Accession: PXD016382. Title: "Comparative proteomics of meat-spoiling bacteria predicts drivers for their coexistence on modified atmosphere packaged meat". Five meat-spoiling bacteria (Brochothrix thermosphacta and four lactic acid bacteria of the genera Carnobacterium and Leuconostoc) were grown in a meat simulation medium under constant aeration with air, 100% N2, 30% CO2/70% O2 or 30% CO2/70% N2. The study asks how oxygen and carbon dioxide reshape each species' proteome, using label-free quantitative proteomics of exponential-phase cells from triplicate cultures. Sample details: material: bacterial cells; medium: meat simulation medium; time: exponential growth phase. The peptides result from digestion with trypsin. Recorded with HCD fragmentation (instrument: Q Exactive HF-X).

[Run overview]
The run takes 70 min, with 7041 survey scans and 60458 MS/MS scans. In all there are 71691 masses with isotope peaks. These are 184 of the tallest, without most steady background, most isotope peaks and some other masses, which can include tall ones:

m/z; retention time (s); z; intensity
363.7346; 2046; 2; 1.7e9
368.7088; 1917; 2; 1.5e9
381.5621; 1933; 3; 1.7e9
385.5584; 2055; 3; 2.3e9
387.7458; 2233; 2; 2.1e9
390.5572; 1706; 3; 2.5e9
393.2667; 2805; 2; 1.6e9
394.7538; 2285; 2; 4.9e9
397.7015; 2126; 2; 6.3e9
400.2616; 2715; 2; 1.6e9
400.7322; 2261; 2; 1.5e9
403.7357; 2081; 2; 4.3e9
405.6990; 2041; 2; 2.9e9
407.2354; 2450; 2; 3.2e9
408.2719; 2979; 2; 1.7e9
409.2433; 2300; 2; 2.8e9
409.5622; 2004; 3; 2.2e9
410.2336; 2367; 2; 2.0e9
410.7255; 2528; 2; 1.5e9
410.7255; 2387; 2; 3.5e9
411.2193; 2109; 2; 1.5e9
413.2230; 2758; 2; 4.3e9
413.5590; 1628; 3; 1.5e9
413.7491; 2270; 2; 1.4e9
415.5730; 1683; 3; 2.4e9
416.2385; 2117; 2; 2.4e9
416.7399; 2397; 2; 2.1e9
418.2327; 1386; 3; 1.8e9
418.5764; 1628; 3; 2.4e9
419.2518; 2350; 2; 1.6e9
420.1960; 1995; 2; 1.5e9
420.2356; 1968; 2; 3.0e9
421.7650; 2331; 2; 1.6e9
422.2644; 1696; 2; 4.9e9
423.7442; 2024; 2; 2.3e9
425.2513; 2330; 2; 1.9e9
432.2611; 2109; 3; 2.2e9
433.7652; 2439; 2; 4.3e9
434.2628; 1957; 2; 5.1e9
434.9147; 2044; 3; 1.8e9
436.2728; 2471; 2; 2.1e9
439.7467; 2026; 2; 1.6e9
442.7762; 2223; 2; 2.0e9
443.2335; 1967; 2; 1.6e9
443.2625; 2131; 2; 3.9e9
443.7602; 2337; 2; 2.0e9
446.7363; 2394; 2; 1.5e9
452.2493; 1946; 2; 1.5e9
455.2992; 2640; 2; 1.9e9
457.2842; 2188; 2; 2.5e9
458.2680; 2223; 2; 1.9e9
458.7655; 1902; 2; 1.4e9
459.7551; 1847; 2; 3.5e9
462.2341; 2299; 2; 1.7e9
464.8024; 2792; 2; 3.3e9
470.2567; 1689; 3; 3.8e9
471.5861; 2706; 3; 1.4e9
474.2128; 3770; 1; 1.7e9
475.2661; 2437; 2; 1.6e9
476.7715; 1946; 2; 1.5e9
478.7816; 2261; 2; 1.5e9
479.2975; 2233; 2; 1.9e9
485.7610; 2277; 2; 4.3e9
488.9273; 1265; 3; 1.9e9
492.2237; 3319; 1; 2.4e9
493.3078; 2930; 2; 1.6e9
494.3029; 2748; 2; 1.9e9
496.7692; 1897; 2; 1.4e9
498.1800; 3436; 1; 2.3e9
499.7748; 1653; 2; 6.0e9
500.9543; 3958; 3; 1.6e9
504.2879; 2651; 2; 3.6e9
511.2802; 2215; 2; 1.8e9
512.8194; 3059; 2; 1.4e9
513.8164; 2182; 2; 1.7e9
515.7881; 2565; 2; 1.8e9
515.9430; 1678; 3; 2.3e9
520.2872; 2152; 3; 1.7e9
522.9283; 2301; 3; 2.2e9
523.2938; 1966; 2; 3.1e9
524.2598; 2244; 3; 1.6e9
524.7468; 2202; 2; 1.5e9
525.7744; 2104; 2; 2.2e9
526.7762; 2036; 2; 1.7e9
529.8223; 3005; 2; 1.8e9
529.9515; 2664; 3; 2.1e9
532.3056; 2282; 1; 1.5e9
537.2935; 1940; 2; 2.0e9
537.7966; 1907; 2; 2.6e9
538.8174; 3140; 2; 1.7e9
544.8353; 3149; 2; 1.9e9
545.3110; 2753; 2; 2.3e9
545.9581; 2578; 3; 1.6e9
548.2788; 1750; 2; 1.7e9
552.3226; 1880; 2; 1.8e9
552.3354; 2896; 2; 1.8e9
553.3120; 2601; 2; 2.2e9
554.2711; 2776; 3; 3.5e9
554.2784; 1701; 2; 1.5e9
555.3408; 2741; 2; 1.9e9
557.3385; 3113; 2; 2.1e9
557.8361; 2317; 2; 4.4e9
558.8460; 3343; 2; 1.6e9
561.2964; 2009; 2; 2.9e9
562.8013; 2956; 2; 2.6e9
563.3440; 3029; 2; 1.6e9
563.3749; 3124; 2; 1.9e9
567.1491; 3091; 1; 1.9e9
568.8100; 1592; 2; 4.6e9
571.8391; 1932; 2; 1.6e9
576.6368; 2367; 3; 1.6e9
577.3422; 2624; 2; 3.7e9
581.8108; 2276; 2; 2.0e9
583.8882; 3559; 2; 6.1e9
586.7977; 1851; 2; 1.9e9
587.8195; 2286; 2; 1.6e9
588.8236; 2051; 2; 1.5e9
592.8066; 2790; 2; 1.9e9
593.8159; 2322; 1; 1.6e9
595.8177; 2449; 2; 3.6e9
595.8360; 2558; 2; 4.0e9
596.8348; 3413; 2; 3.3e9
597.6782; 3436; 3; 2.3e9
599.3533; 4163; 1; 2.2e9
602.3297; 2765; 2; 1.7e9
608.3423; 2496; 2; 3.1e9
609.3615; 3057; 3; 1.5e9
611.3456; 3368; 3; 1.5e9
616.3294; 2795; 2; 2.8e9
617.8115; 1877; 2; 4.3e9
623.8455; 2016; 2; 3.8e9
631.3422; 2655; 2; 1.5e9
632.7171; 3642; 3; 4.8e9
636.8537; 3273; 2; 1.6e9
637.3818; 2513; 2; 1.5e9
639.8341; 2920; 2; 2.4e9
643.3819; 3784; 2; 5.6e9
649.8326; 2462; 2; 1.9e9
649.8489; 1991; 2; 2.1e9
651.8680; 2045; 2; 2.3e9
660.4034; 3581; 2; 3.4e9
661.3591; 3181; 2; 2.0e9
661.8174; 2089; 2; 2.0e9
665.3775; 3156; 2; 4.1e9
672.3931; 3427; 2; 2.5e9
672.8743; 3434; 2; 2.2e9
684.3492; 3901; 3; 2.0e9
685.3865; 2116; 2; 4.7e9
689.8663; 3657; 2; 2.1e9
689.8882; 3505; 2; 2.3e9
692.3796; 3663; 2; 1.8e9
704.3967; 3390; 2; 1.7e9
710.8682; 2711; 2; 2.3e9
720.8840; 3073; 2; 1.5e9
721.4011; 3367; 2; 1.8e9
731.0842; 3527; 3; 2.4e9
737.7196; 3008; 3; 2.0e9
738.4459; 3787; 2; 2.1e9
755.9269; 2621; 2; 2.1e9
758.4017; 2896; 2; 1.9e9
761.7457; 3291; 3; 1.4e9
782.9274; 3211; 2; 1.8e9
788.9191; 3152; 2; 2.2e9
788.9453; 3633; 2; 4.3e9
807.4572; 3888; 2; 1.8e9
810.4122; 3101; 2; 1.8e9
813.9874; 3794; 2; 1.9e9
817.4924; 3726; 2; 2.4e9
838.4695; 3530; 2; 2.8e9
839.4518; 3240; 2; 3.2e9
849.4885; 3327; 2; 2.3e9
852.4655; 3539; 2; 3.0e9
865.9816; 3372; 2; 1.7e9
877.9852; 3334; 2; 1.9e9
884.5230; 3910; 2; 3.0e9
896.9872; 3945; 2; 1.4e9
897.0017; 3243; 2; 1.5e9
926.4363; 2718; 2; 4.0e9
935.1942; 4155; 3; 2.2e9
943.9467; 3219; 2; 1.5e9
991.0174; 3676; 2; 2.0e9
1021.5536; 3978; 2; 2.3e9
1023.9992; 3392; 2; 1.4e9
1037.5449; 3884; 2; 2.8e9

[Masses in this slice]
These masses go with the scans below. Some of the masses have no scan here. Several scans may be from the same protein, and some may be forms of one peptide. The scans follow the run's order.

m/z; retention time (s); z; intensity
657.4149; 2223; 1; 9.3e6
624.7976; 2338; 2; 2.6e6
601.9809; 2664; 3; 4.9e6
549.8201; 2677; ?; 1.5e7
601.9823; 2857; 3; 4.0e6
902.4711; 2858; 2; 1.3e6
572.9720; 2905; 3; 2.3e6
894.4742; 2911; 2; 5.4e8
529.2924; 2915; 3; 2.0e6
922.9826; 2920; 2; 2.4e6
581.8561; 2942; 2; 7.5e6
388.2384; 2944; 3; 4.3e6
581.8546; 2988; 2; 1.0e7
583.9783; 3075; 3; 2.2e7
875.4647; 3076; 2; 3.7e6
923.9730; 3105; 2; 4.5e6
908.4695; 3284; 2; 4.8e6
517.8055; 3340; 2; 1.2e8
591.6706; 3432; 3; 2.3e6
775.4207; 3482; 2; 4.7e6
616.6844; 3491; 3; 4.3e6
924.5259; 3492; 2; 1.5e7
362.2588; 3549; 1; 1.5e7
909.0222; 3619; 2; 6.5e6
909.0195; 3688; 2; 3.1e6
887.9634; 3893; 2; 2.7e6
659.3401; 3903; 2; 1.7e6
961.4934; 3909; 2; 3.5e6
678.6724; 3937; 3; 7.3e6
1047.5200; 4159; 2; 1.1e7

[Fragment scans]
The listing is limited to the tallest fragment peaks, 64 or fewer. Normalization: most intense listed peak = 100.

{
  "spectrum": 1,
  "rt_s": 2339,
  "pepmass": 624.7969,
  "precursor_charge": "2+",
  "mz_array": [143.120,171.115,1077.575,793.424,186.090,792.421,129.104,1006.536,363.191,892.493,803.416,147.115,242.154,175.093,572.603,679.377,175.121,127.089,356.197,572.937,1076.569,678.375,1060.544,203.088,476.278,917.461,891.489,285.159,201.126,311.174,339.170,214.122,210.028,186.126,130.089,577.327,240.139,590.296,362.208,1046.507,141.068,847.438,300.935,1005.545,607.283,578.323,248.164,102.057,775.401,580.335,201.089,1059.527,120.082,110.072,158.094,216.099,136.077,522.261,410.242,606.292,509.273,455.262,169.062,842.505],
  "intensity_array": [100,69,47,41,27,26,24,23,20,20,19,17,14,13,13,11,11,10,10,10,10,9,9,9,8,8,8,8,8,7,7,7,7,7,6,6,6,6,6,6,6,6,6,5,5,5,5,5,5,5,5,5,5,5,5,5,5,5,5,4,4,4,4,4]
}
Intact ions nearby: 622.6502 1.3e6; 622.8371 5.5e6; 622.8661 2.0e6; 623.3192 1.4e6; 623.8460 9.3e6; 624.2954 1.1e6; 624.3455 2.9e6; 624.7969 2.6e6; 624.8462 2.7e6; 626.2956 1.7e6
Proposed peptide: AMENPDRPFTA, less likely, 35%
Protein: Phosphoglycerate kinase (pgk, A0A1D2KJJ8), if the peptide is right
Annotated peaks:
803.42 → y7+
917.46 → y8+
1046.51 → y9+
203.09 → b2+
175.09 → a2+
120.08 → immonium F

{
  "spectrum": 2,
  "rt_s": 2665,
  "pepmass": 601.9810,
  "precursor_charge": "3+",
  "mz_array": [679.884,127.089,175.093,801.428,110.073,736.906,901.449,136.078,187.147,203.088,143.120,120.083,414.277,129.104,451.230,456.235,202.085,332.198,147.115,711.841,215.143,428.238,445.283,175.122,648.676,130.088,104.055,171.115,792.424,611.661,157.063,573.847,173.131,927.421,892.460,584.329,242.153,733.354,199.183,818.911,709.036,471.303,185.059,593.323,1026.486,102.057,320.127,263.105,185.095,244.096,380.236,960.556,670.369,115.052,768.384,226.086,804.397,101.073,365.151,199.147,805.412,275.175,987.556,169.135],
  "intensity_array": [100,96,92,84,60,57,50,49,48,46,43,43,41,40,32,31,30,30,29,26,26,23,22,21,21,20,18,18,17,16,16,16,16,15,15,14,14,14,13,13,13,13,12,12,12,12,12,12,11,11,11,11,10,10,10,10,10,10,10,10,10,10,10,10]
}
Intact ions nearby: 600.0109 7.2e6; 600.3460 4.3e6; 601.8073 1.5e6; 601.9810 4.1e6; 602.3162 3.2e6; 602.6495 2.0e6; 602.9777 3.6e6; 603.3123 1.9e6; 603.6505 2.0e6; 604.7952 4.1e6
Proposed peptide: AMENPDRP[Oxidation]FTAIIGGAK, less likely, 30%; alternatively AMENP[Oxidation]DRPFTAIIGGAK, less likely, 5%
The doubt is over which residue is modified.
Protein: Phosphoglycerate kinase (pgk, A0A1D2KJJ8), if the peptide is right
Annotated peaks, taking the likeliest candidate:
147.12 → y1+
275.18 → y3+
332.20 → y4+
445.28 → y5+
573.85 → y11++
679.88 → y13++
736.91 → y14++
801.43 → y15++
203.09 → b2+
129.10 → y1-H2O+
130.09 → y1-NH3+
792.42 → y15-H2O++
175.09 → a2+
102.06 → immonium E
104.06 → immonium M
120.08 → immonium F

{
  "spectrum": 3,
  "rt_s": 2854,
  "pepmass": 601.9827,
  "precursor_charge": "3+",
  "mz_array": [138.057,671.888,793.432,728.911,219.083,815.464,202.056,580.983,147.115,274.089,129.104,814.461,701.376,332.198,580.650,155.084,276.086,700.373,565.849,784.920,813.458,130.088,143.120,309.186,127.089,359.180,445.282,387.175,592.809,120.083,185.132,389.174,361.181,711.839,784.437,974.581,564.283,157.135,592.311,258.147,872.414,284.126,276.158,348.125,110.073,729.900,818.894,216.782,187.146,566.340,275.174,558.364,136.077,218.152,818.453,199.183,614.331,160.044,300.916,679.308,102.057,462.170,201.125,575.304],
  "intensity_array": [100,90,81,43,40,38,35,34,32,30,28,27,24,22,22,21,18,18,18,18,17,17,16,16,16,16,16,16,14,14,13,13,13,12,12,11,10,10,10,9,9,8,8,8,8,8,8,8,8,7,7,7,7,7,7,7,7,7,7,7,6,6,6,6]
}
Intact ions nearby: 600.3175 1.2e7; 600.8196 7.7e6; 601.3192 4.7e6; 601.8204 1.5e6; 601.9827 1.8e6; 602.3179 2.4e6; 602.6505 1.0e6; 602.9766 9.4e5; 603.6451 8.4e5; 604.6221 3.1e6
Proposed peptide: AM[Oxidation]ENPDRPFTAIIGGAK, almost certain, 99%
Protein: Phosphoglycerate kinase (pgk, A0A1D2KJJ8)
Annotated peaks:
147.12 → y1+
218.15 → y2+
275.17 → y3+
332.20 → y4+
445.28 → y5+
558.36 → y6+
974.58 → y10+
565.85 → y11++
671.89 → y13++
728.91 → y14++
793.43 → y15++
219.08 → b2+
348.13 → b3+
462.17 → b4+
129.10 → y1-H2O+
130.09 → y1-NH3+
201.13 → y2-NH3+
258.15 → y3-NH3+
784.44 → y15-H2O++
784.92 → y15-NH3++
155.08 → b2-CH4SO+
284.13 → b3-CH4SO+
580.65 → precursor-CH4SO+++
102.06 → immonium E
120.08 → immonium F
580.98 → precursor-CH4SO+++ isotope

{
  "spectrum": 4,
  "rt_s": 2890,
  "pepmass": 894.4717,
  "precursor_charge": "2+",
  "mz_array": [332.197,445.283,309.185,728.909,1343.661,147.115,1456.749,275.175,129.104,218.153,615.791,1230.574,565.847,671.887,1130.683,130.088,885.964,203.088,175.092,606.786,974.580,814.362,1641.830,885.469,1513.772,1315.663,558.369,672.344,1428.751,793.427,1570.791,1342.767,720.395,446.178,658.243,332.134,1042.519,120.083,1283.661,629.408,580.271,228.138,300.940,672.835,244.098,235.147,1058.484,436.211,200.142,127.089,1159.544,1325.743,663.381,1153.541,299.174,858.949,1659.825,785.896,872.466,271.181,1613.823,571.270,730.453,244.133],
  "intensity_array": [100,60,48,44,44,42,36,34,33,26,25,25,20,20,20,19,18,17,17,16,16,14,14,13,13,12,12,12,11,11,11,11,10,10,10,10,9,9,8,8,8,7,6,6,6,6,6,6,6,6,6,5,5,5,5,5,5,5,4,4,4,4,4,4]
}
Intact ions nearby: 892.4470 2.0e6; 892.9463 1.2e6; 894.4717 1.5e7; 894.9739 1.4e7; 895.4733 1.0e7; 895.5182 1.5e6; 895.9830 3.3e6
Against scan 3, the neutral mass is about 16.00 Da lighter. Recurring here: scan 3's y4+, y5+, y6+, y10+, y11++, y13++, y14++ and y15++. Moved by the same mass: that scan's b2+ to 203.09, b3+ to 332.13, b4+ to 446.18.
Proposed peptide: AMENPDRPFTAIIGGAK, almost certain, 99%
Protein: Phosphoglycerate kinase (pgk, A0A1D2KJJ8)
Annotated peaks:
147.12 → y1+
218.15 → y2+
275.18 → y3+
332.20 → y4+
445.28 → y5+
558.37 → y6+
629.41 → y7+
730.45 → y8+
974.58 → y10+
1130.68 → y11+
565.85 → y11++
1342.77 → y13+
671.89 → y13++
728.91 → y14++
793.43 → y15++
858.95 → y16++
203.09 → b2+
332.13 → b3+
446.18 → b4+
814.36 → b7+
1058.48 → b9+
1159.54 → b10+
580.27 → b10++
1230.57 → b11+
615.79 → b11++
1343.66 → b12+
1456.75 → b13+
1513.77 → b14+
1570.79 → b15+
785.90 → b15++
1641.83 → b16+
129.10 → y1-H2O+
130.09 → y1-NH3+
200.14 → y2-H2O+
1325.74 → y13-NH3+
720.40 → y14-NH3++
571.27 → b10-H2O++
606.79 → b11-H2O++
175.09 → a2+
1315.66 → a12+
1428.75 → a13+
1613.82 → a16+
885.47 → precursor-H2O++
885.96 → precursor-NH3++
228.14 → int IGG
244.10 → int EN
299.17 → int IGGA
120.08 → immonium F

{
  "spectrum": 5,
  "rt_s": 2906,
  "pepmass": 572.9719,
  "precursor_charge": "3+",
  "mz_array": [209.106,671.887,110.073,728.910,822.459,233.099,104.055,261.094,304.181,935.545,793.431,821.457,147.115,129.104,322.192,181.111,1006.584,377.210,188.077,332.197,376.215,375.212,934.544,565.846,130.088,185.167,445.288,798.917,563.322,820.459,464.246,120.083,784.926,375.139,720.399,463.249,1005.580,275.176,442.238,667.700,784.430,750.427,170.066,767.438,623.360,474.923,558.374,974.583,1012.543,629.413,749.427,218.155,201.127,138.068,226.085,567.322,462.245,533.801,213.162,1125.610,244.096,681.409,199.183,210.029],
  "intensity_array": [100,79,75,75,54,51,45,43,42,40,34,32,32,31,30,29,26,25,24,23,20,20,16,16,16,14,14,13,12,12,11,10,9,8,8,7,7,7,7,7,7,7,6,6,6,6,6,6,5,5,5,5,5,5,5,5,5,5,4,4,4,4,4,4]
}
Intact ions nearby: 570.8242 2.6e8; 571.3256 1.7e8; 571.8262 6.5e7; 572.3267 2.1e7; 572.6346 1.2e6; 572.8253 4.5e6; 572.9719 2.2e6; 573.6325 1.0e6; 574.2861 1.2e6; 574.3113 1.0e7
Compared with scan 4, this peptide measures about 71.03 Da lighter. Recurring here: scan 4's y5+, y6+, y7+, y10+, y11++, y13++, y14++ and y15++. Moved by the same mass: that scan's b3+ to 261.09 (b2+ here), b4+ to 375.14 (b3+ here).
Proposed peptide: MENPDRPFTAIIGGAK, almost certain, 99%
Protein: Phosphoglycerate kinase (pgk, A0A1D2KJJ8)
Annotated peaks:
147.12 → y1+
218.16 → y2+
275.18 → y3+
332.20 → y4+
445.29 → y5+
558.37 → y6+
629.41 → y7+
974.58 → y10+
565.85 → y11++
623.36 → y12++
671.89 → y13++
728.91 → y14++
793.43 → y15++
261.09 → b2+
375.14 → b3+
129.10 → y1-H2O+
130.09 → y1-NH3+
201.13 → y2-NH3+
720.40 → y14-NH3++
784.43 → y15-H2O++
784.93 → y15-NH3++
233.10 → a2+
104.06 → immonium M
120.08 → immonium F

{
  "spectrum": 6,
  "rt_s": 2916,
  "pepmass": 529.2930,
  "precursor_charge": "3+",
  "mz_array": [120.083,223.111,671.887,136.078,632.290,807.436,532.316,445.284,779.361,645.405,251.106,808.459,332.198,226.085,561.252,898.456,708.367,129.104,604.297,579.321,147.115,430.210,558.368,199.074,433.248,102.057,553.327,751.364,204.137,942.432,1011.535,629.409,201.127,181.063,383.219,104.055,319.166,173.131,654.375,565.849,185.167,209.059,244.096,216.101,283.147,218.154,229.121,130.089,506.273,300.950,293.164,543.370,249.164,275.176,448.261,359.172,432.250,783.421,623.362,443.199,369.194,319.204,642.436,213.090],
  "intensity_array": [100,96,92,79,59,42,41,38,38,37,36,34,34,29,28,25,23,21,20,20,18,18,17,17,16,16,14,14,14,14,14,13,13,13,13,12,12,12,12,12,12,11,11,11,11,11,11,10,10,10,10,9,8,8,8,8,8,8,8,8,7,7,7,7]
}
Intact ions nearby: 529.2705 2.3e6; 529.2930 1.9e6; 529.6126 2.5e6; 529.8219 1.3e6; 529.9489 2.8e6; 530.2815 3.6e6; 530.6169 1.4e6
Against scan 5, the neutral mass is about 131.04 Da lighter. Recurring here: that scan's y3+, y4+, y5+, y6+, y7+, y11++, y12++ and y13++. Shifted by that mass: that scan's b3+ to 244.10 (b2+ here).
Proposed peptide: ENPDRPFTAIIGGAK, almost certain, 99%
Protein: Phosphoglycerate kinase (pgk, A0A1D2KJJ8)
Annotated peaks:
147.12 → y1+
218.15 → y2+
275.18 → y3+
332.20 → y4+
445.28 → y5+
558.37 → y6+
629.41 → y7+
565.85 → y11++
623.36 → y12++
671.89 → y13++
448.26 → y13+++
244.10 → b2+
129.10 → y1-H2O+
130.09 → y1-NH3+
201.13 → y2-NH3+
226.09 → b2-H2O+
102.06 → a1+
216.10 → a2+
369.19 → int PDR
433.25 → int FTAI
120.08 → immonium F

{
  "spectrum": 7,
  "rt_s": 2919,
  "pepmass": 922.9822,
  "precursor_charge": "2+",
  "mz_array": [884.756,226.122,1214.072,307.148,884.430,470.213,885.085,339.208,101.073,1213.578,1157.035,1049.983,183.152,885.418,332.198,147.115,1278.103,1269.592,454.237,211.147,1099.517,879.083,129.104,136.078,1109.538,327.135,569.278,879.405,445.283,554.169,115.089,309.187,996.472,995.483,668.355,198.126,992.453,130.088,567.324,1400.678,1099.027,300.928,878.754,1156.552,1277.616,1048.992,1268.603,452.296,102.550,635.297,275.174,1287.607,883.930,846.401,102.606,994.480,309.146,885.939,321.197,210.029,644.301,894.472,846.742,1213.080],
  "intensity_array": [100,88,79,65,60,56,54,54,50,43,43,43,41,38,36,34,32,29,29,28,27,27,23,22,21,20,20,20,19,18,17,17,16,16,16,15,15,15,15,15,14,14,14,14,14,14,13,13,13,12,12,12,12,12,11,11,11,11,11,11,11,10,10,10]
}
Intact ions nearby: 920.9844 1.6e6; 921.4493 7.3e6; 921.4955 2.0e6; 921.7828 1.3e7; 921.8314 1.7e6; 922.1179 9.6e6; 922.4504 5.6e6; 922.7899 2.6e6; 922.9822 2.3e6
Proposed peptide: not identified

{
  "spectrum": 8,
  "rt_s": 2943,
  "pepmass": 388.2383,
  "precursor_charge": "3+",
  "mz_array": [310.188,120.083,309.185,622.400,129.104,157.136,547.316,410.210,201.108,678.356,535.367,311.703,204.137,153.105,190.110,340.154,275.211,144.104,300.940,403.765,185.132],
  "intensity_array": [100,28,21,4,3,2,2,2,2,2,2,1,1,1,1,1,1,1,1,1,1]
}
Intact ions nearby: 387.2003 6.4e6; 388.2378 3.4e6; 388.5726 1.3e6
Proposed peptide: QDLALSFLKK, highly likely, 90%
Protein: Phosphoglycerate kinase (pgk, A0A1D2KJJ8)
Annotated peaks:
275.21 → y2+
535.37 → y4+
622.40 → y5+
311.70 → y5++
403.77 → y7++
129.10 → y1-H2O+
340.15 → b3-NH3+
410.21 → b4-H2O+
120.08 → immonium F

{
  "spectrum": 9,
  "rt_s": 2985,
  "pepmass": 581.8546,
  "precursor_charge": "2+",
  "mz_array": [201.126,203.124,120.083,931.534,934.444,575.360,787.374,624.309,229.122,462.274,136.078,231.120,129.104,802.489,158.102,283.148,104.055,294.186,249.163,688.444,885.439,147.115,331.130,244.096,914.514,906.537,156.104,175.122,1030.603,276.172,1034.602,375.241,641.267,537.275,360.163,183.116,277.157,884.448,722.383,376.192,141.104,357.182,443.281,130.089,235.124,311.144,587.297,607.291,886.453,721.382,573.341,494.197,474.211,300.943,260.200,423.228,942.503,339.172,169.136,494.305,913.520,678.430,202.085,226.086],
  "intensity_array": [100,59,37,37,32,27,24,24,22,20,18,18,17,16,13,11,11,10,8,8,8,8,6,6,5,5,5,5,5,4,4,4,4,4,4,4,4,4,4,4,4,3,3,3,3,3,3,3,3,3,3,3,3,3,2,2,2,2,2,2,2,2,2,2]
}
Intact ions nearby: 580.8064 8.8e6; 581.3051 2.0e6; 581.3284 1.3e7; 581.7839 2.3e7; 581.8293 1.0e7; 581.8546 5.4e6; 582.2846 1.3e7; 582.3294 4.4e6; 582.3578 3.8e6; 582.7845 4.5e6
Proposed peptide: KQDLALSFLK, more likely than not, 80%
Protein: Phosphoglycerate kinase (pgk, A0A1D2KJJ8), if the peptide is right
Annotated peaks:
147.12 → y1+
260.20 → y2+
494.31 → y4+
678.43 → y6+
906.54 → y8+
1034.60 → y9+
129.10 → y1-H2O+
130.09 → y1-NH3+
573.34 → precursor-NH3++
120.08 → immonium F

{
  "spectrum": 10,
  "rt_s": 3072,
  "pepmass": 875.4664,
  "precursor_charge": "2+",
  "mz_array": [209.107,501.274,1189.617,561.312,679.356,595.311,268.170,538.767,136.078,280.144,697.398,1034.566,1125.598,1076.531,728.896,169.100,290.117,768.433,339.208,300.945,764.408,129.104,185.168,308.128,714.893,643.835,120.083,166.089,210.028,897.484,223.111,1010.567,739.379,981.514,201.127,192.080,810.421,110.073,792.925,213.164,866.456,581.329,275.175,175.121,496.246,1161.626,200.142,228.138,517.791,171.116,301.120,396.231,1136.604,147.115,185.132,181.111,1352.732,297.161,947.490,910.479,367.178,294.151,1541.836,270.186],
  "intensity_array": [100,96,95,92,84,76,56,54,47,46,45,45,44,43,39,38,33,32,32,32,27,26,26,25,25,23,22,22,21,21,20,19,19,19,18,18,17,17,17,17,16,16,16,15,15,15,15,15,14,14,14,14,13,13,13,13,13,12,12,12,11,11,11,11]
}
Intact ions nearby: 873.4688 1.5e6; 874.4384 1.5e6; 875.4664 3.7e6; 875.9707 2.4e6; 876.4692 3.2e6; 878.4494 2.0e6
Proposed peptide: AHASTTGIAHEIPAVAGF, almost certain, 99%
Protein: Phosphoglycerate kinase (pgk, A0A1D2KJJ8)
Annotated peaks:
166.09 → y1+
223.11 → y2+
294.15 → y3+
561.31 → y6+
209.11 → b2+
280.14 → b3+
367.18 → b4+
739.38 → b8+
810.42 → b9+
947.49 → b10+
1076.53 → b11+
538.77 → b11++
1189.62 → b12+
595.31 → b12++
643.84 → b13++
679.36 → b14++
728.90 → b15++
764.41 → b16++
792.93 → b17++
181.11 → a2+
1161.63 → a12+
866.46 → precursor-H2O++
169.10 → int PA
171.12 → int GI
185.13 → int IA
228.14 → int VAG
268.17 → int PAV
339.21 → int PAVA
396.23 → int PAVAG
110.07 → immonium H
120.08 → immonium F

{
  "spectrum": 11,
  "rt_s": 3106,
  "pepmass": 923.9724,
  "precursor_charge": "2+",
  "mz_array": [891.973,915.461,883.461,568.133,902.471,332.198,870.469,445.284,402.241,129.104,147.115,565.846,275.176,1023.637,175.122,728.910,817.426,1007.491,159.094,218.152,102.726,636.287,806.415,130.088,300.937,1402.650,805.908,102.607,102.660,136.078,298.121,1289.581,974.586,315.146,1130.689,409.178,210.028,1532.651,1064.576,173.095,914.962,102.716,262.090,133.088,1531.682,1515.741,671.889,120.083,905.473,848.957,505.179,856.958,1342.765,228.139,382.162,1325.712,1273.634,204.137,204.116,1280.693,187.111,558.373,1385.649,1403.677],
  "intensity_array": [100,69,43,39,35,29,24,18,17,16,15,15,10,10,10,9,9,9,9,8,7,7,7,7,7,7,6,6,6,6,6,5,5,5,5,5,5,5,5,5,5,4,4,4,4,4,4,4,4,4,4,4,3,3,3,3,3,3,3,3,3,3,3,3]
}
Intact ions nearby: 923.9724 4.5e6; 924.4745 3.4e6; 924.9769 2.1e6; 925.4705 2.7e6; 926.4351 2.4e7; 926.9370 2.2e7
Relative to scan 3, the neutral mass is about 43.00 Da heavier. Recurring here: that scan's y3+, y4+, y5+, y6+, y10+, y11++, y13++ and y14++. Shifted by that mass: scan 3's b2+ to 262.09, b4+ to 505.18.
Proposed peptide: [Carbamyl]-AM[Oxidation]ENPDRPFTAIIGGAK, highly likely, 90%
Protein: Phosphoglycerate kinase (pgk, A0A1D2KJJ8)
Annotated peaks:
147.12 → y1+
218.15 → y2+
275.18 → y3+
332.20 → y4+
445.28 → y5+
558.37 → y6+
974.59 → y10+
1130.69 → y11+
565.85 → y11++
1342.77 → y13+
671.89 → y13++
728.91 → y14++
262.09 → b2+
505.18 → b4+
1289.58 → b11+
1402.65 → b12+
1515.74 → b13+
129.10 → y1-H2O+
130.09 → y1-NH3+
636.29 → b11-H2O++
1385.65 → b12-NH3+
891.97 → precursor-CH4SO++
914.96 → precursor-H2O++
915.46 → precursor-NH3++
228.14 → int IGG
120.08 → immonium F

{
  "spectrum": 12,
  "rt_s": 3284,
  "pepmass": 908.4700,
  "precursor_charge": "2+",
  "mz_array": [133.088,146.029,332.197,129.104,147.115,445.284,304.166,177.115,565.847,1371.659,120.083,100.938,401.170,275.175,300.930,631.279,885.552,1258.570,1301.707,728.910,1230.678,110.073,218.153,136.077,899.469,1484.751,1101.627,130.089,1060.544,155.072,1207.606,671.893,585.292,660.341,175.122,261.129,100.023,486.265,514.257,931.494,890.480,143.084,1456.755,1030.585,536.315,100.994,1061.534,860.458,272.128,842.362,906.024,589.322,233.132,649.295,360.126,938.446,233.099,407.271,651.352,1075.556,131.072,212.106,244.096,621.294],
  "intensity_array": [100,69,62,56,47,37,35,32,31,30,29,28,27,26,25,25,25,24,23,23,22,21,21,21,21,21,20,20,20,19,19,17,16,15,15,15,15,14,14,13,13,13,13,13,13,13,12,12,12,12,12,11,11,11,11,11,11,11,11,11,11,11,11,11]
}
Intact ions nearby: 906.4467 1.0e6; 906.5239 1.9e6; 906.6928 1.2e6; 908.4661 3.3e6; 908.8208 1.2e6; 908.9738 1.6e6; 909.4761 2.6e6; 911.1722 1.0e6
Against scan 4, this peptide measures about 28.00 Da heavier. The peaks in common include that scan's y1+, y2+, y3+, y4+, y5+, y11++, y13++ and y14++. Moved by the same mass: scan 4's b3+ to 360.13, b7+ to 842.36, b11+ to 1258.57, b12+ to 1371.66, b13+ to 1484.75.
Proposed peptide: [Formyl]-AMENPDRPFTAIIGGAK, highly likely, 85%
Protein: Phosphoglycerate kinase (pgk, A0A1D2KJJ8)
Annotated peaks:
147.12 → y1+
218.15 → y2+
275.18 → y3+
332.20 → y4+
445.28 → y5+
565.85 → y11++
671.89 → y13++
728.91 → y14++
360.13 → b3+
842.36 → b7+
1258.57 → b11+
1371.66 → b12+
1484.75 → b13+
129.10 → y1-H2O+
130.09 → y1-NH3+
1456.76 → a13+
899.47 → precursor-H2O++
120.08 → immonium F

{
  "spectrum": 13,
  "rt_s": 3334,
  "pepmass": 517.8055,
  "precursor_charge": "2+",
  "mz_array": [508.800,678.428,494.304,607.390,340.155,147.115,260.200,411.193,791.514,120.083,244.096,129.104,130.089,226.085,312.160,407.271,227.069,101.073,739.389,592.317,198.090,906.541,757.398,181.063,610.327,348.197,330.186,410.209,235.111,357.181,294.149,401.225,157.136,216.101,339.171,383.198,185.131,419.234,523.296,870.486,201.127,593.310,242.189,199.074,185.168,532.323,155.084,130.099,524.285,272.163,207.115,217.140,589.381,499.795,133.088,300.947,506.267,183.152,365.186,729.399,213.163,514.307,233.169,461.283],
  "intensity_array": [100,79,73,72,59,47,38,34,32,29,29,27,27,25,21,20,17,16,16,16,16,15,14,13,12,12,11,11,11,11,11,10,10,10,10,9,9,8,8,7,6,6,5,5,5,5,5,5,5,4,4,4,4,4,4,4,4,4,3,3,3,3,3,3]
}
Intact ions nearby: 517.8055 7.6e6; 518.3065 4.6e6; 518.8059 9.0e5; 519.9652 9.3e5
Compared with scan 8, this peptide measures about 128.10 Da lighter. Moved by the same mass: scan 8's y2+ to 147.12 (y1+ here), y4+ to 407.27 (y3+ here), y5+ to 494.30 (y4+ here).
Proposed peptide: QDLALSFLK, almost certain, 99%
Protein: Phosphoglycerate kinase (pgk, A0A1D2KJJ8)
Annotated peaks:
147.12 → y1+
260.20 → y2+
407.27 → y3+
494.30 → y4+
607.39 → y5+
678.43 → y6+
791.51 → y7+
906.54 → y8+
244.10 → b2+
357.18 → b3+
129.10 → y1-H2O+
130.09 → y1-NH3+
242.19 → y2-H2O+
589.38 → y5-H2O+
226.09 → b2-H2O+
227.07 → b2-NH3+
339.17 → b3-H2O+
340.16 → b3-NH3+
410.21 → b4-H2O+
411.19 → b4-NH3+
523.30 → b5-H2O+
610.33 → b6-H2O+
757.40 → b7-H2O+
870.49 → b8-H2O+
101.07 → a1+
216.10 → a2+
508.80 → precursor-H2O++
157.14 → int LA-CO
185.13 → int LA
201.13 → int LS
207.12 → int SF-CO
235.11 → int SF
272.16 → int ALS
330.19 → int LSF-H2O
348.20 → int LSF
419.23 → int ALSF
461.28 → int LSFL
120.08 → immonium F

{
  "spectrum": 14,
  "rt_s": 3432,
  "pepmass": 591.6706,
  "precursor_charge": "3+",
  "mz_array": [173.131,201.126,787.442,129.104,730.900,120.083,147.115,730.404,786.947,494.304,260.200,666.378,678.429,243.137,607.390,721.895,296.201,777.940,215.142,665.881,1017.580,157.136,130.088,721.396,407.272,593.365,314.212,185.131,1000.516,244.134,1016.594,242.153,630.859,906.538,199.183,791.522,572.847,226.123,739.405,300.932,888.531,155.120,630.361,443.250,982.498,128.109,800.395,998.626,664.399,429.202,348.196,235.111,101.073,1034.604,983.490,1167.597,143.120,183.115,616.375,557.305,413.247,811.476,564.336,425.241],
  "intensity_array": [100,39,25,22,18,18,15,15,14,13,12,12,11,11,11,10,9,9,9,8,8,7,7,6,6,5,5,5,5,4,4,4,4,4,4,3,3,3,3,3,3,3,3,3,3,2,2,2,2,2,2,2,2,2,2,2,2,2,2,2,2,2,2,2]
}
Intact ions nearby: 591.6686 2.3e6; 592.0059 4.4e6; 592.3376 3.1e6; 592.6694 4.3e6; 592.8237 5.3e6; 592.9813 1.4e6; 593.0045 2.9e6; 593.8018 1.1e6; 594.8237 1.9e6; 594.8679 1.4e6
Proposed peptide: unidentified

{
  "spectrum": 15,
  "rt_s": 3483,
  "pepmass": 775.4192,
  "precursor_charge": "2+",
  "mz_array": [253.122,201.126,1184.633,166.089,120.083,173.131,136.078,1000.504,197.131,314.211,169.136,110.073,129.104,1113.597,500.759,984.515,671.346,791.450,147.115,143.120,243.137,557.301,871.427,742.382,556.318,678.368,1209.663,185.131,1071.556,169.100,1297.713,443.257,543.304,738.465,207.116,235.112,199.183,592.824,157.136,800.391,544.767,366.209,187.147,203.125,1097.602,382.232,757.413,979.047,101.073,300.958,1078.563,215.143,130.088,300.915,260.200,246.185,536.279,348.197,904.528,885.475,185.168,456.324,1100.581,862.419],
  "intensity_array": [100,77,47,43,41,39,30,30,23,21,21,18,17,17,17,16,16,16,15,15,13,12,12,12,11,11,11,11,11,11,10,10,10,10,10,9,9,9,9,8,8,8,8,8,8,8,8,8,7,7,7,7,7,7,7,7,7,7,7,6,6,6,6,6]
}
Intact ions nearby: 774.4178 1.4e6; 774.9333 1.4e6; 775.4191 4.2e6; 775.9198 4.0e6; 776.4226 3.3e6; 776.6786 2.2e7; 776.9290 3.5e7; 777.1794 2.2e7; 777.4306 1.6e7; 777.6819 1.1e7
Proposed peptide: SLLEADKQDLALSF, almost certain, 99%
Protein: Phosphoglycerate kinase (pgk, A0A1D2KJJ8)
Annotated peaks:
166.09 → y1+
253.12 → y2+
366.21 → y3+
201.13 → b2+
314.21 → b3+
443.26 → b4+
757.41 → b7+
885.48 → b8+
1000.50 → b9+
500.76 → b9++
1113.60 → b10+
557.30 → b10++
1184.63 → b11+
592.82 → b11++
1297.71 → b12+
235.11 → y2-H2O+
348.20 → y3-H2O+
173.13 → a2+
157.14 → int LA-CO
185.13 → int LA
215.14 → int LE-CO
243.14 → int LE
101.07 → immonium Q
120.08 → immonium F

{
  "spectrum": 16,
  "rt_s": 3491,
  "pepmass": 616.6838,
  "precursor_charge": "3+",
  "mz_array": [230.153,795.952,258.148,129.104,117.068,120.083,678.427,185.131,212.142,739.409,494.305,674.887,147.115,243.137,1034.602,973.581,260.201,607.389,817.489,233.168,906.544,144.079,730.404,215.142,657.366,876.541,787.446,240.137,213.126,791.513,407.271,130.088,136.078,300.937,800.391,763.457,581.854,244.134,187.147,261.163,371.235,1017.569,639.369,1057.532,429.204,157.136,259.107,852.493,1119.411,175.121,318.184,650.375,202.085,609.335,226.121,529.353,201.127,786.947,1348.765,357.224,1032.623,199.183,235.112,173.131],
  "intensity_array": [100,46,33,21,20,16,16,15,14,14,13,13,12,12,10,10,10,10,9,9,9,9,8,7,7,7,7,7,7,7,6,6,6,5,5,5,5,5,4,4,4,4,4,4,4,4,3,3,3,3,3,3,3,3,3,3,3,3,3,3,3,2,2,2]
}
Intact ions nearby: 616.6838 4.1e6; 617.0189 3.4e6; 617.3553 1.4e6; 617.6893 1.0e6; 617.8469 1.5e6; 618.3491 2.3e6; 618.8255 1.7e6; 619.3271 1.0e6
Against scan 13, this peptide measures about 813.43 Da heavier. The peaks in common include that scan's y1+, y2+, y3+, y4+, y5+, y6+, y7+ and y8+. Shifted by that mass: scan 13's b2+ to 1057.53 (b9+ here).
Proposed peptide: [Carbamidomethyl]-SLLEADKQDLALSFLK, highly likely, 85%
Protein: Phosphoglycerate kinase (pgk, A0A1D2KJJ8)
Annotated peaks:
147.12 → y1+
260.20 → y2+
407.27 → y3+
494.31 → y4+
607.39 → y5+
678.43 → y6+
791.51 → y7+
906.54 → y8+
1034.60 → y9+
581.85 → y10++
639.37 → y11++
1348.77 → y12+
674.89 → y12++
739.41 → y13++
795.95 → y14++
852.49 → y15++
258.15 → b2+
371.24 → b3+
1057.53 → b9+
129.10 → y1-H2O+
130.09 → y1-NH3+
1017.57 → y9-NH3+
730.40 → y13-H2O++
786.95 → y14-H2O++
787.45 → y14-NH3++
240.14 → b2-H2O+
117.07 → a1+
230.15 → a2+
157.14 → int LA-CO
173.13 → int LS-CO
185.13 → int LA
201.13 → int LS
215.14 → int LE-CO
233.17 → int FL-CO
235.11 → int SF
243.14 → int LE
244.13 → int DK
261.16 → int FL
429.20 → int LEAD
120.08 → immonium F

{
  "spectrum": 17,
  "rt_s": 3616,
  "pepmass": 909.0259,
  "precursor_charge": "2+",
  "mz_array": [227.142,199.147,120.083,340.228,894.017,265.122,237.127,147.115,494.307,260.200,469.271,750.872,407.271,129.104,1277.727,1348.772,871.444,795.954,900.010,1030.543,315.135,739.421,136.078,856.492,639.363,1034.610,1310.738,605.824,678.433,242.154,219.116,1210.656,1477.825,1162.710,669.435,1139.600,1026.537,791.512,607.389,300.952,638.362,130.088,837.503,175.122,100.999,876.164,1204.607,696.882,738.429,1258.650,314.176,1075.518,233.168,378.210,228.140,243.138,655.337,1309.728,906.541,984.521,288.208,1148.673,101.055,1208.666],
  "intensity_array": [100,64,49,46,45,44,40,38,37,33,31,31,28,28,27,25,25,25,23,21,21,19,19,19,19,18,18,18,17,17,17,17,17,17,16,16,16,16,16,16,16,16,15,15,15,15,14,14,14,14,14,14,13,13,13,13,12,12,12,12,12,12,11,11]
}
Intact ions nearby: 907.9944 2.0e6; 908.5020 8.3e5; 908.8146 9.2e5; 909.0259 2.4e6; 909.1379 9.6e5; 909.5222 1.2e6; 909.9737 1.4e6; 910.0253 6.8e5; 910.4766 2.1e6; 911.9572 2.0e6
Against scan 16, the neutral mass is about 30.99 Da lighter. Shared peaks include that scan's y5+, y6+, y7+, y8+, y9+, y11++, y12+ and y14++.
Proposed peptide: [Delta:H(2)C(2)]-SLLEADKQDLALSFLK, more likely than not, 80%
Protein: Phosphoglycerate kinase (pgk, A0A1D2KJJ8), if the peptide is right
Annotated peaks:
147.12 → y1+
260.20 → y2+
407.27 → y3+
494.31 → y4+
607.39 → y5+
678.43 → y6+
791.51 → y7+
906.54 → y8+
1034.61 → y9+
1277.73 → y11+
639.36 → y11++
1348.77 → y12+
795.95 → y14++
227.14 → b2+
340.23 → b3+
469.27 → b4+
655.34 → b6+
1139.60 → b10+
1210.66 → b11+
605.82 → b11++
129.10 → y1-H2O+
130.09 → y1-NH3+
696.88 → b13-H2O++
199.15 → a2+
900.01 → precursor-H2O++
243.14 → int LE
314.18 → int LEA
120.08 → immonium F

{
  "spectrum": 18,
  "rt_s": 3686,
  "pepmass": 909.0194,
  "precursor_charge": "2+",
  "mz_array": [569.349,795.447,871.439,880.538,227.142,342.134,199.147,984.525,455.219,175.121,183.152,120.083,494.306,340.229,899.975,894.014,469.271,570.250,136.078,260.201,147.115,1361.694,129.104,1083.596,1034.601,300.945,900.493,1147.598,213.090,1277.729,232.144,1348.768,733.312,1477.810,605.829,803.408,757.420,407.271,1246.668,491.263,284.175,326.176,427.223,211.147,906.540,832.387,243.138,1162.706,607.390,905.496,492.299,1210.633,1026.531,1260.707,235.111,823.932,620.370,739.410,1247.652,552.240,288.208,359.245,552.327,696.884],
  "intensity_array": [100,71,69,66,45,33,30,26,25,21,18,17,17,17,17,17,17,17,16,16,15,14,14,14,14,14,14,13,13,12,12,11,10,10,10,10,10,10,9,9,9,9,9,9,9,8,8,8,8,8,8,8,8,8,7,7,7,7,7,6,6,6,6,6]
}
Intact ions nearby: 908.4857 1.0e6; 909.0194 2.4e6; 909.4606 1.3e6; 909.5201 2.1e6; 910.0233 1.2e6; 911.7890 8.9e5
Compared with scan 16, this peptide measures about 31.01 Da lighter. Recurring here: that scan's y2+, y3+, y4+, y5+, y8+, y9+, y12+ and y13++. Moved by the same mass: scan 16's b2+ to 227.14, b3+ to 340.23, b9+ to 1026.53.
Proposed peptide: [Delta:H(2)C(2)]-SLLEADKQDLALSFLK, more likely than not, 80%
Protein: Phosphoglycerate kinase (pgk, A0A1D2KJJ8), if the peptide is right
Annotated peaks:
147.12 → y1+
260.20 → y2+
407.27 → y3+
494.31 → y4+
607.39 → y5+
906.54 → y8+
1034.60 → y9+
1162.71 → y10+
1277.73 → y11+
1348.77 → y12+
1477.81 → y13+
739.41 → y13++
227.14 → b2+
340.23 → b3+
469.27 → b4+
1026.53 → b9+
605.83 → b11++
129.10 → y1-H2O+
1260.71 → y11-NH3+
696.88 → b13-H2O++
199.15 → a2+
120.08 → immonium F

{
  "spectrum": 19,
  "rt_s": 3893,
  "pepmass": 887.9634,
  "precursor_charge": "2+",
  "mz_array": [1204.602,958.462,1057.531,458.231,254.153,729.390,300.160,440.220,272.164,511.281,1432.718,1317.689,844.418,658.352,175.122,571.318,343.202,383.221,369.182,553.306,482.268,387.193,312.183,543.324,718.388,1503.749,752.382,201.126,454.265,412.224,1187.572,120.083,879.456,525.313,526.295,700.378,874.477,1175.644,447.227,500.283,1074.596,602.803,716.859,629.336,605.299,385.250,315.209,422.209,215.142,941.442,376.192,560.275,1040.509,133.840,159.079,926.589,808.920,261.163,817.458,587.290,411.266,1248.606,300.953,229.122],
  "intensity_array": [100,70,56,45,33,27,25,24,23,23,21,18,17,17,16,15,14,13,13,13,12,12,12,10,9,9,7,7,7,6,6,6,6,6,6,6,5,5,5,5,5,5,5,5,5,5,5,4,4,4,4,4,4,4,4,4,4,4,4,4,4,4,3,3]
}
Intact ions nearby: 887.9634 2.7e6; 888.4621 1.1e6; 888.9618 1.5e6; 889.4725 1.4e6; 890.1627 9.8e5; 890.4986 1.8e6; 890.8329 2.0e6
Proposed peptide: ASLADIFVNDAFGAAHR, almost certain, 99%
Protein: Phosphoglycerate kinase (pgk, A0A1D2KJJ8)
Annotated peaks:
175.12 → y1+
312.18 → y2+
383.22 → y3+
511.28 → y5+
658.35 → y6+
729.39 → y7+
844.42 → y8+
958.46 → y9+
1057.53 → y10+
1204.60 → y11+
602.80 → y11++
1317.69 → y12+
1432.72 → y13+
716.86 → y13++
1503.75 → y14+
752.38 → y14++
808.92 → y15++
159.08 → b2+
272.16 → b3+
343.20 → b4+
458.23 → b5+
571.32 → b6+
718.39 → b7+
817.46 → b8+
941.44 → y9-NH3+
1040.51 → y10-NH3+
1187.57 → y11-NH3+
254.15 → b3-H2O+
440.22 → b5-H2O+
553.31 → b6-H2O+
700.38 → b7-H2O+
315.21 → a4+
543.32 → a6+
201.13 → int SL
229.12 → int DI
261.16 → int IF
300.16 → int LAD
376.19 → int DIF
387.19 → int SLAD
447.23 → int ADIF
120.08 → immonium F

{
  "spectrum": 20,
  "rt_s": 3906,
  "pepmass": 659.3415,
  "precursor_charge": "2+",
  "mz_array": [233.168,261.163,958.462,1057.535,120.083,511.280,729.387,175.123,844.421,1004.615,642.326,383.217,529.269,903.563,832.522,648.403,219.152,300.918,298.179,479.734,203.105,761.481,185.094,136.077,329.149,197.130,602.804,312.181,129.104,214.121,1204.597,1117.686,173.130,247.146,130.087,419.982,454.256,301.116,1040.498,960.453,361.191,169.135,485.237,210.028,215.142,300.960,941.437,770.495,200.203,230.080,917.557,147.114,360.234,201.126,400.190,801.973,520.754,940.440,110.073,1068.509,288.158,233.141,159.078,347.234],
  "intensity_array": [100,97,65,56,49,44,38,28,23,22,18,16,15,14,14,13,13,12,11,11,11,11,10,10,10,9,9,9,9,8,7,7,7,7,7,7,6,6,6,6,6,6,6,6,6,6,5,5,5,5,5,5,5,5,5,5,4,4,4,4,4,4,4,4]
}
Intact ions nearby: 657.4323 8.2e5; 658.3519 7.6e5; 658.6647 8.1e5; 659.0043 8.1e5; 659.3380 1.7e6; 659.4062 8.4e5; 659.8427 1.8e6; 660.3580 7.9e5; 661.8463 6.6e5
Compared with scan 19, the neutral mass is about 457.24 Da lighter. The peaks in common include that scan's y3+, y5+, y7+, y8+, y9+, y10+, y11+ and y11++.
Proposed peptide: IFVNDAFGAAHR, highly likely, 90%
Protein: Phosphoglycerate kinase (pgk, A0A1D2KJJ8)
Annotated peaks:
175.12 → y1+
312.18 → y2+
383.22 → y3+
454.26 → y4+
511.28 → y5+
729.39 → y7+
844.42 → y8+
958.46 → y9+
479.73 → y9++
1057.54 → y10+
529.27 → y10++
1204.60 → y11+
602.80 → y11++
261.16 → b2+
360.23 → b3+
940.44 → y9-H2O+
941.44 → y9-NH3+
1040.50 → y10-NH3+
520.75 → y10-NH3++
642.33 → b6-H2O+
233.17 → a2+
214.12 → int VN
219.15 → int FV-CO
230.08 → int ND
247.15 → int FV
301.12 → int NDA
329.15 → int VND
361.19 → int FVN
400.19 → int VNDA
110.07 → immonium H
120.08 → immonium F

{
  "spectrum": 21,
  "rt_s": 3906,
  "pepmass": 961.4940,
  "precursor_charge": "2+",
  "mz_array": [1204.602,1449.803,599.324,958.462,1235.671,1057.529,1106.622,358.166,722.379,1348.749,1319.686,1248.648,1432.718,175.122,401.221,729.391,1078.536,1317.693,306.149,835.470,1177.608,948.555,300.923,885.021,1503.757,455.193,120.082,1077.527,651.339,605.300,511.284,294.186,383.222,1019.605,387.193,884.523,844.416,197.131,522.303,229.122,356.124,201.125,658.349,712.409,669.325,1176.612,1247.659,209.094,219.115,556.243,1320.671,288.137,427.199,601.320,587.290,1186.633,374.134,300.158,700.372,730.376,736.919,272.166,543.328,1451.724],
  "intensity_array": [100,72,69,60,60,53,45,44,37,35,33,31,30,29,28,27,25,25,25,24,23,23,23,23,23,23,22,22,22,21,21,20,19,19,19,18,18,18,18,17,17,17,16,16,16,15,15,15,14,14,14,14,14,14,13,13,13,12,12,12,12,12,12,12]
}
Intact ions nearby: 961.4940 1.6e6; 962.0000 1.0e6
Compared with scan 19, this peptide measures about 147.06 Da heavier. The peaks in common include scan 19's y7+, y8+, y9+, y10+, y11+, y12+, y13+ and y14+. Moved by the same mass: that scan's b2+ to 306.15 (b3+ here), b5+ to 605.30 (b6+ here).
Proposed peptide: FASLADIFVNDAFGAAHR, almost certain, 99%
Protein: Phosphoglycerate kinase (pgk, A0A1D2KJJ8)
Annotated peaks:
175.12 → y1+
383.22 → y3+
511.28 → y5+
658.35 → y6+
729.39 → y7+
844.42 → y8+
958.46 → y9+
1057.53 → y10+
1204.60 → y11+
1317.69 → y12+
1432.72 → y13+
1503.76 → y14+
219.12 → b2+
306.15 → b3+
605.30 → b6+
288.14 → b3-H2O+
401.22 → b4-H2O+
587.29 → b6-H2O+
700.37 → b7-H2O+
1451.72 → b14-NH3+
272.17 → int ASL
300.16 → int LAD
387.19 → int SLAD
120.08 → immonium F

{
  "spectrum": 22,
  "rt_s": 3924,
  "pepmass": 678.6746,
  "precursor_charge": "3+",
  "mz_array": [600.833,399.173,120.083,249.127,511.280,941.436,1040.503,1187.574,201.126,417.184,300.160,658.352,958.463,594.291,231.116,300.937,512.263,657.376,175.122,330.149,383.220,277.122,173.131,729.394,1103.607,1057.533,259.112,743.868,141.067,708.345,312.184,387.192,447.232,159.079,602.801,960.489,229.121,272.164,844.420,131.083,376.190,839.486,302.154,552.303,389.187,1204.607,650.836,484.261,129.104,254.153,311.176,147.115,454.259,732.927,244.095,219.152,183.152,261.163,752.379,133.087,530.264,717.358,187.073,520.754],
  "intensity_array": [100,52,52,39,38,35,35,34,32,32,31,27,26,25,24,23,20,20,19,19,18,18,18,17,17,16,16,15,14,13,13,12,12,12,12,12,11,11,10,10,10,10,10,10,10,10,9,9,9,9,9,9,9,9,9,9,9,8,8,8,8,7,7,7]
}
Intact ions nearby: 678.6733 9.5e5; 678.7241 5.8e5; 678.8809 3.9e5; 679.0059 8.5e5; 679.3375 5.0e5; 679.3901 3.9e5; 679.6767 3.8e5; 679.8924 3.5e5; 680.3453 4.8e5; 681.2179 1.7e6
Proposed peptide: not identified

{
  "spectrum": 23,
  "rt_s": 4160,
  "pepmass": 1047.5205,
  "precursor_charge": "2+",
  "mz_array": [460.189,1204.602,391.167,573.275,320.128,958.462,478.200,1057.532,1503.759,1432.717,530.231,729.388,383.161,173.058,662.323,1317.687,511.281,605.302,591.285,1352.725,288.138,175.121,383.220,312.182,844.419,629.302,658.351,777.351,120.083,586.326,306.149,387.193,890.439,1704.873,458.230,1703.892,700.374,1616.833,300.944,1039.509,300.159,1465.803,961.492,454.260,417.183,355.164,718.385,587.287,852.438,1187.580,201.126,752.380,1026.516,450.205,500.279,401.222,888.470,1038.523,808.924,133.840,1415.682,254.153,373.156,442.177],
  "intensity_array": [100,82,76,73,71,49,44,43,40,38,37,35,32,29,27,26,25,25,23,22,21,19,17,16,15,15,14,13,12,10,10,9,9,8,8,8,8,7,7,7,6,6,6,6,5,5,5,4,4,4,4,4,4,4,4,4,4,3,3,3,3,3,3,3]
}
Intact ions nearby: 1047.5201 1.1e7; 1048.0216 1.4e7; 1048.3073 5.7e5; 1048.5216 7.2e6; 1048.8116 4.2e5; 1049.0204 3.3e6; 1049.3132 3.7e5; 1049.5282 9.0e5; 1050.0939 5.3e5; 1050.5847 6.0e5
Compared with scan 21, this peptide measures about 172.05 Da heavier. The peaks in common include that scan's y7+, y8+, y9+, y10+, y11+, y12+, y13+ and y14+. Moved by the same mass: that scan's b2+ to 391.17 (b3+ here), b3+ to 478.20 (b4+ here), b6+ to 777.35 (b7+ here).
Proposed peptide: [Carbamyl]-EFASLADIFVNDAFGAAHR, highly likely, 90%
Protein: Phosphoglycerate kinase (pgk, A0A1D2KJJ8)
Annotated peaks:
175.12 → y1+
312.18 → y2+
383.22 → y3+
454.26 → y4+
511.28 → y5+
658.35 → y6+
729.39 → y7+
844.42 → y8+
958.46 → y9+
1057.53 → y10+
1204.60 → y11+
1317.69 → y12+
1432.72 → y13+
1503.76 → y14+
752.38 → y14++
1616.83 → y15+
808.92 → y15++
852.44 → y16++
961.49 → y18++
173.06 → b1+
320.13 → b2+
391.17 → b3+
478.20 → b4+
591.29 → b5+
662.32 → b6+
777.35 → b7+
890.44 → b8+
1187.58 → y11-NH3+
1415.68 → y13-NH3+
373.16 → b3-H2O+
460.19 → b4-H2O+
573.28 → b5-H2O+
450.21 → a4+
1038.52 → precursor-H2O++
201.13 → int SL
288.14 → int FAS-H2O
300.16 → int LAD
306.15 → int FAS
387.19 → int SLAD
120.08 → immonium F

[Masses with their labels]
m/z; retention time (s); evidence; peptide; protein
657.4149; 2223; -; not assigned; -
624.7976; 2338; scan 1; AMENPDRPFTA (only a guess); pgk, if the peptide is right
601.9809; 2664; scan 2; AMENPDRP[Oxidation]FTAIIGGAK (only a guess); pgk, if the peptide is right
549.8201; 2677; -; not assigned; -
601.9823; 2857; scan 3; AM[Oxidation]ENPDRPFTAIIGGAK; pgk
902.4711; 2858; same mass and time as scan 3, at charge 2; AM[Oxidation]ENPDRPFTAIIGGAK; pgk
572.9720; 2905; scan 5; MENPDRPFTAIIGGAK; pgk
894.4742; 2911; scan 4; AMENPDRPFTAIIGGAK; pgk
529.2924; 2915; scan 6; ENPDRPFTAIIGGAK; pgk
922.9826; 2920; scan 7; not assigned; -
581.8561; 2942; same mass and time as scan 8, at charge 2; QDLALSFLKK; pgk
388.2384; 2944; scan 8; QDLALSFLKK; pgk
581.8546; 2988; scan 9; KQDLALSFLK (uncertain); pgk, if the peptide is right
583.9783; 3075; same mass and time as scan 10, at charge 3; AHASTTGIAHEIPAVAGF; pgk
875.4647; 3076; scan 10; AHASTTGIAHEIPAVAGF; pgk
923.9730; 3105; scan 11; [Carbamyl]-AM[Oxidation]ENPDRPFTAIIGGAK; pgk
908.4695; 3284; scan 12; [Formyl]-AMENPDRPFTAIIGGAK; pgk
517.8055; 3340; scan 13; QDLALSFLK; pgk
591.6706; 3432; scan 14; not assigned; -
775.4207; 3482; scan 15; SLLEADKQDLALSF; pgk
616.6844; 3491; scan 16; [Carbamidomethyl]-SLLEADKQDLALSFLK; pgk
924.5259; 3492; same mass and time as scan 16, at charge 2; [Carbamidomethyl]-SLLEADKQDLALSFLK; pgk
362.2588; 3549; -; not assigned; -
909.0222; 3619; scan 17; [Delta:H(2)C(2)]-SLLEADKQDLALSFLK (uncertain); pgk, if the peptide is right
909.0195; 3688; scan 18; [Delta:H(2)C(2)]-SLLEADKQDLALSFLK (uncertain); pgk, if the peptide is right
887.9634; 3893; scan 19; ASLADIFVNDAFGAAHR; pgk
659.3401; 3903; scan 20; IFVNDAFGAAHR; pgk
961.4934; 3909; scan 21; FASLADIFVNDAFGAAHR; pgk
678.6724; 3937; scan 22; not assigned; -
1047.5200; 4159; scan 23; [Carbamyl]-EFASLADIFVNDAFGAAHR; pgk

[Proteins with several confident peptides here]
- Scans 3, 4, 5, 6, 8, 10, 11, 12, 13, 15, 16, 19, 20, 21 and 23: 12 peptides of Phosphoglycerate kinase (pgk, A0A1D2KJJ8). These scans cover residues 133-169, 181-197 and 236-252 of its 393 residues. Scans 1, 2, 9, 17 and 18 may belong here too.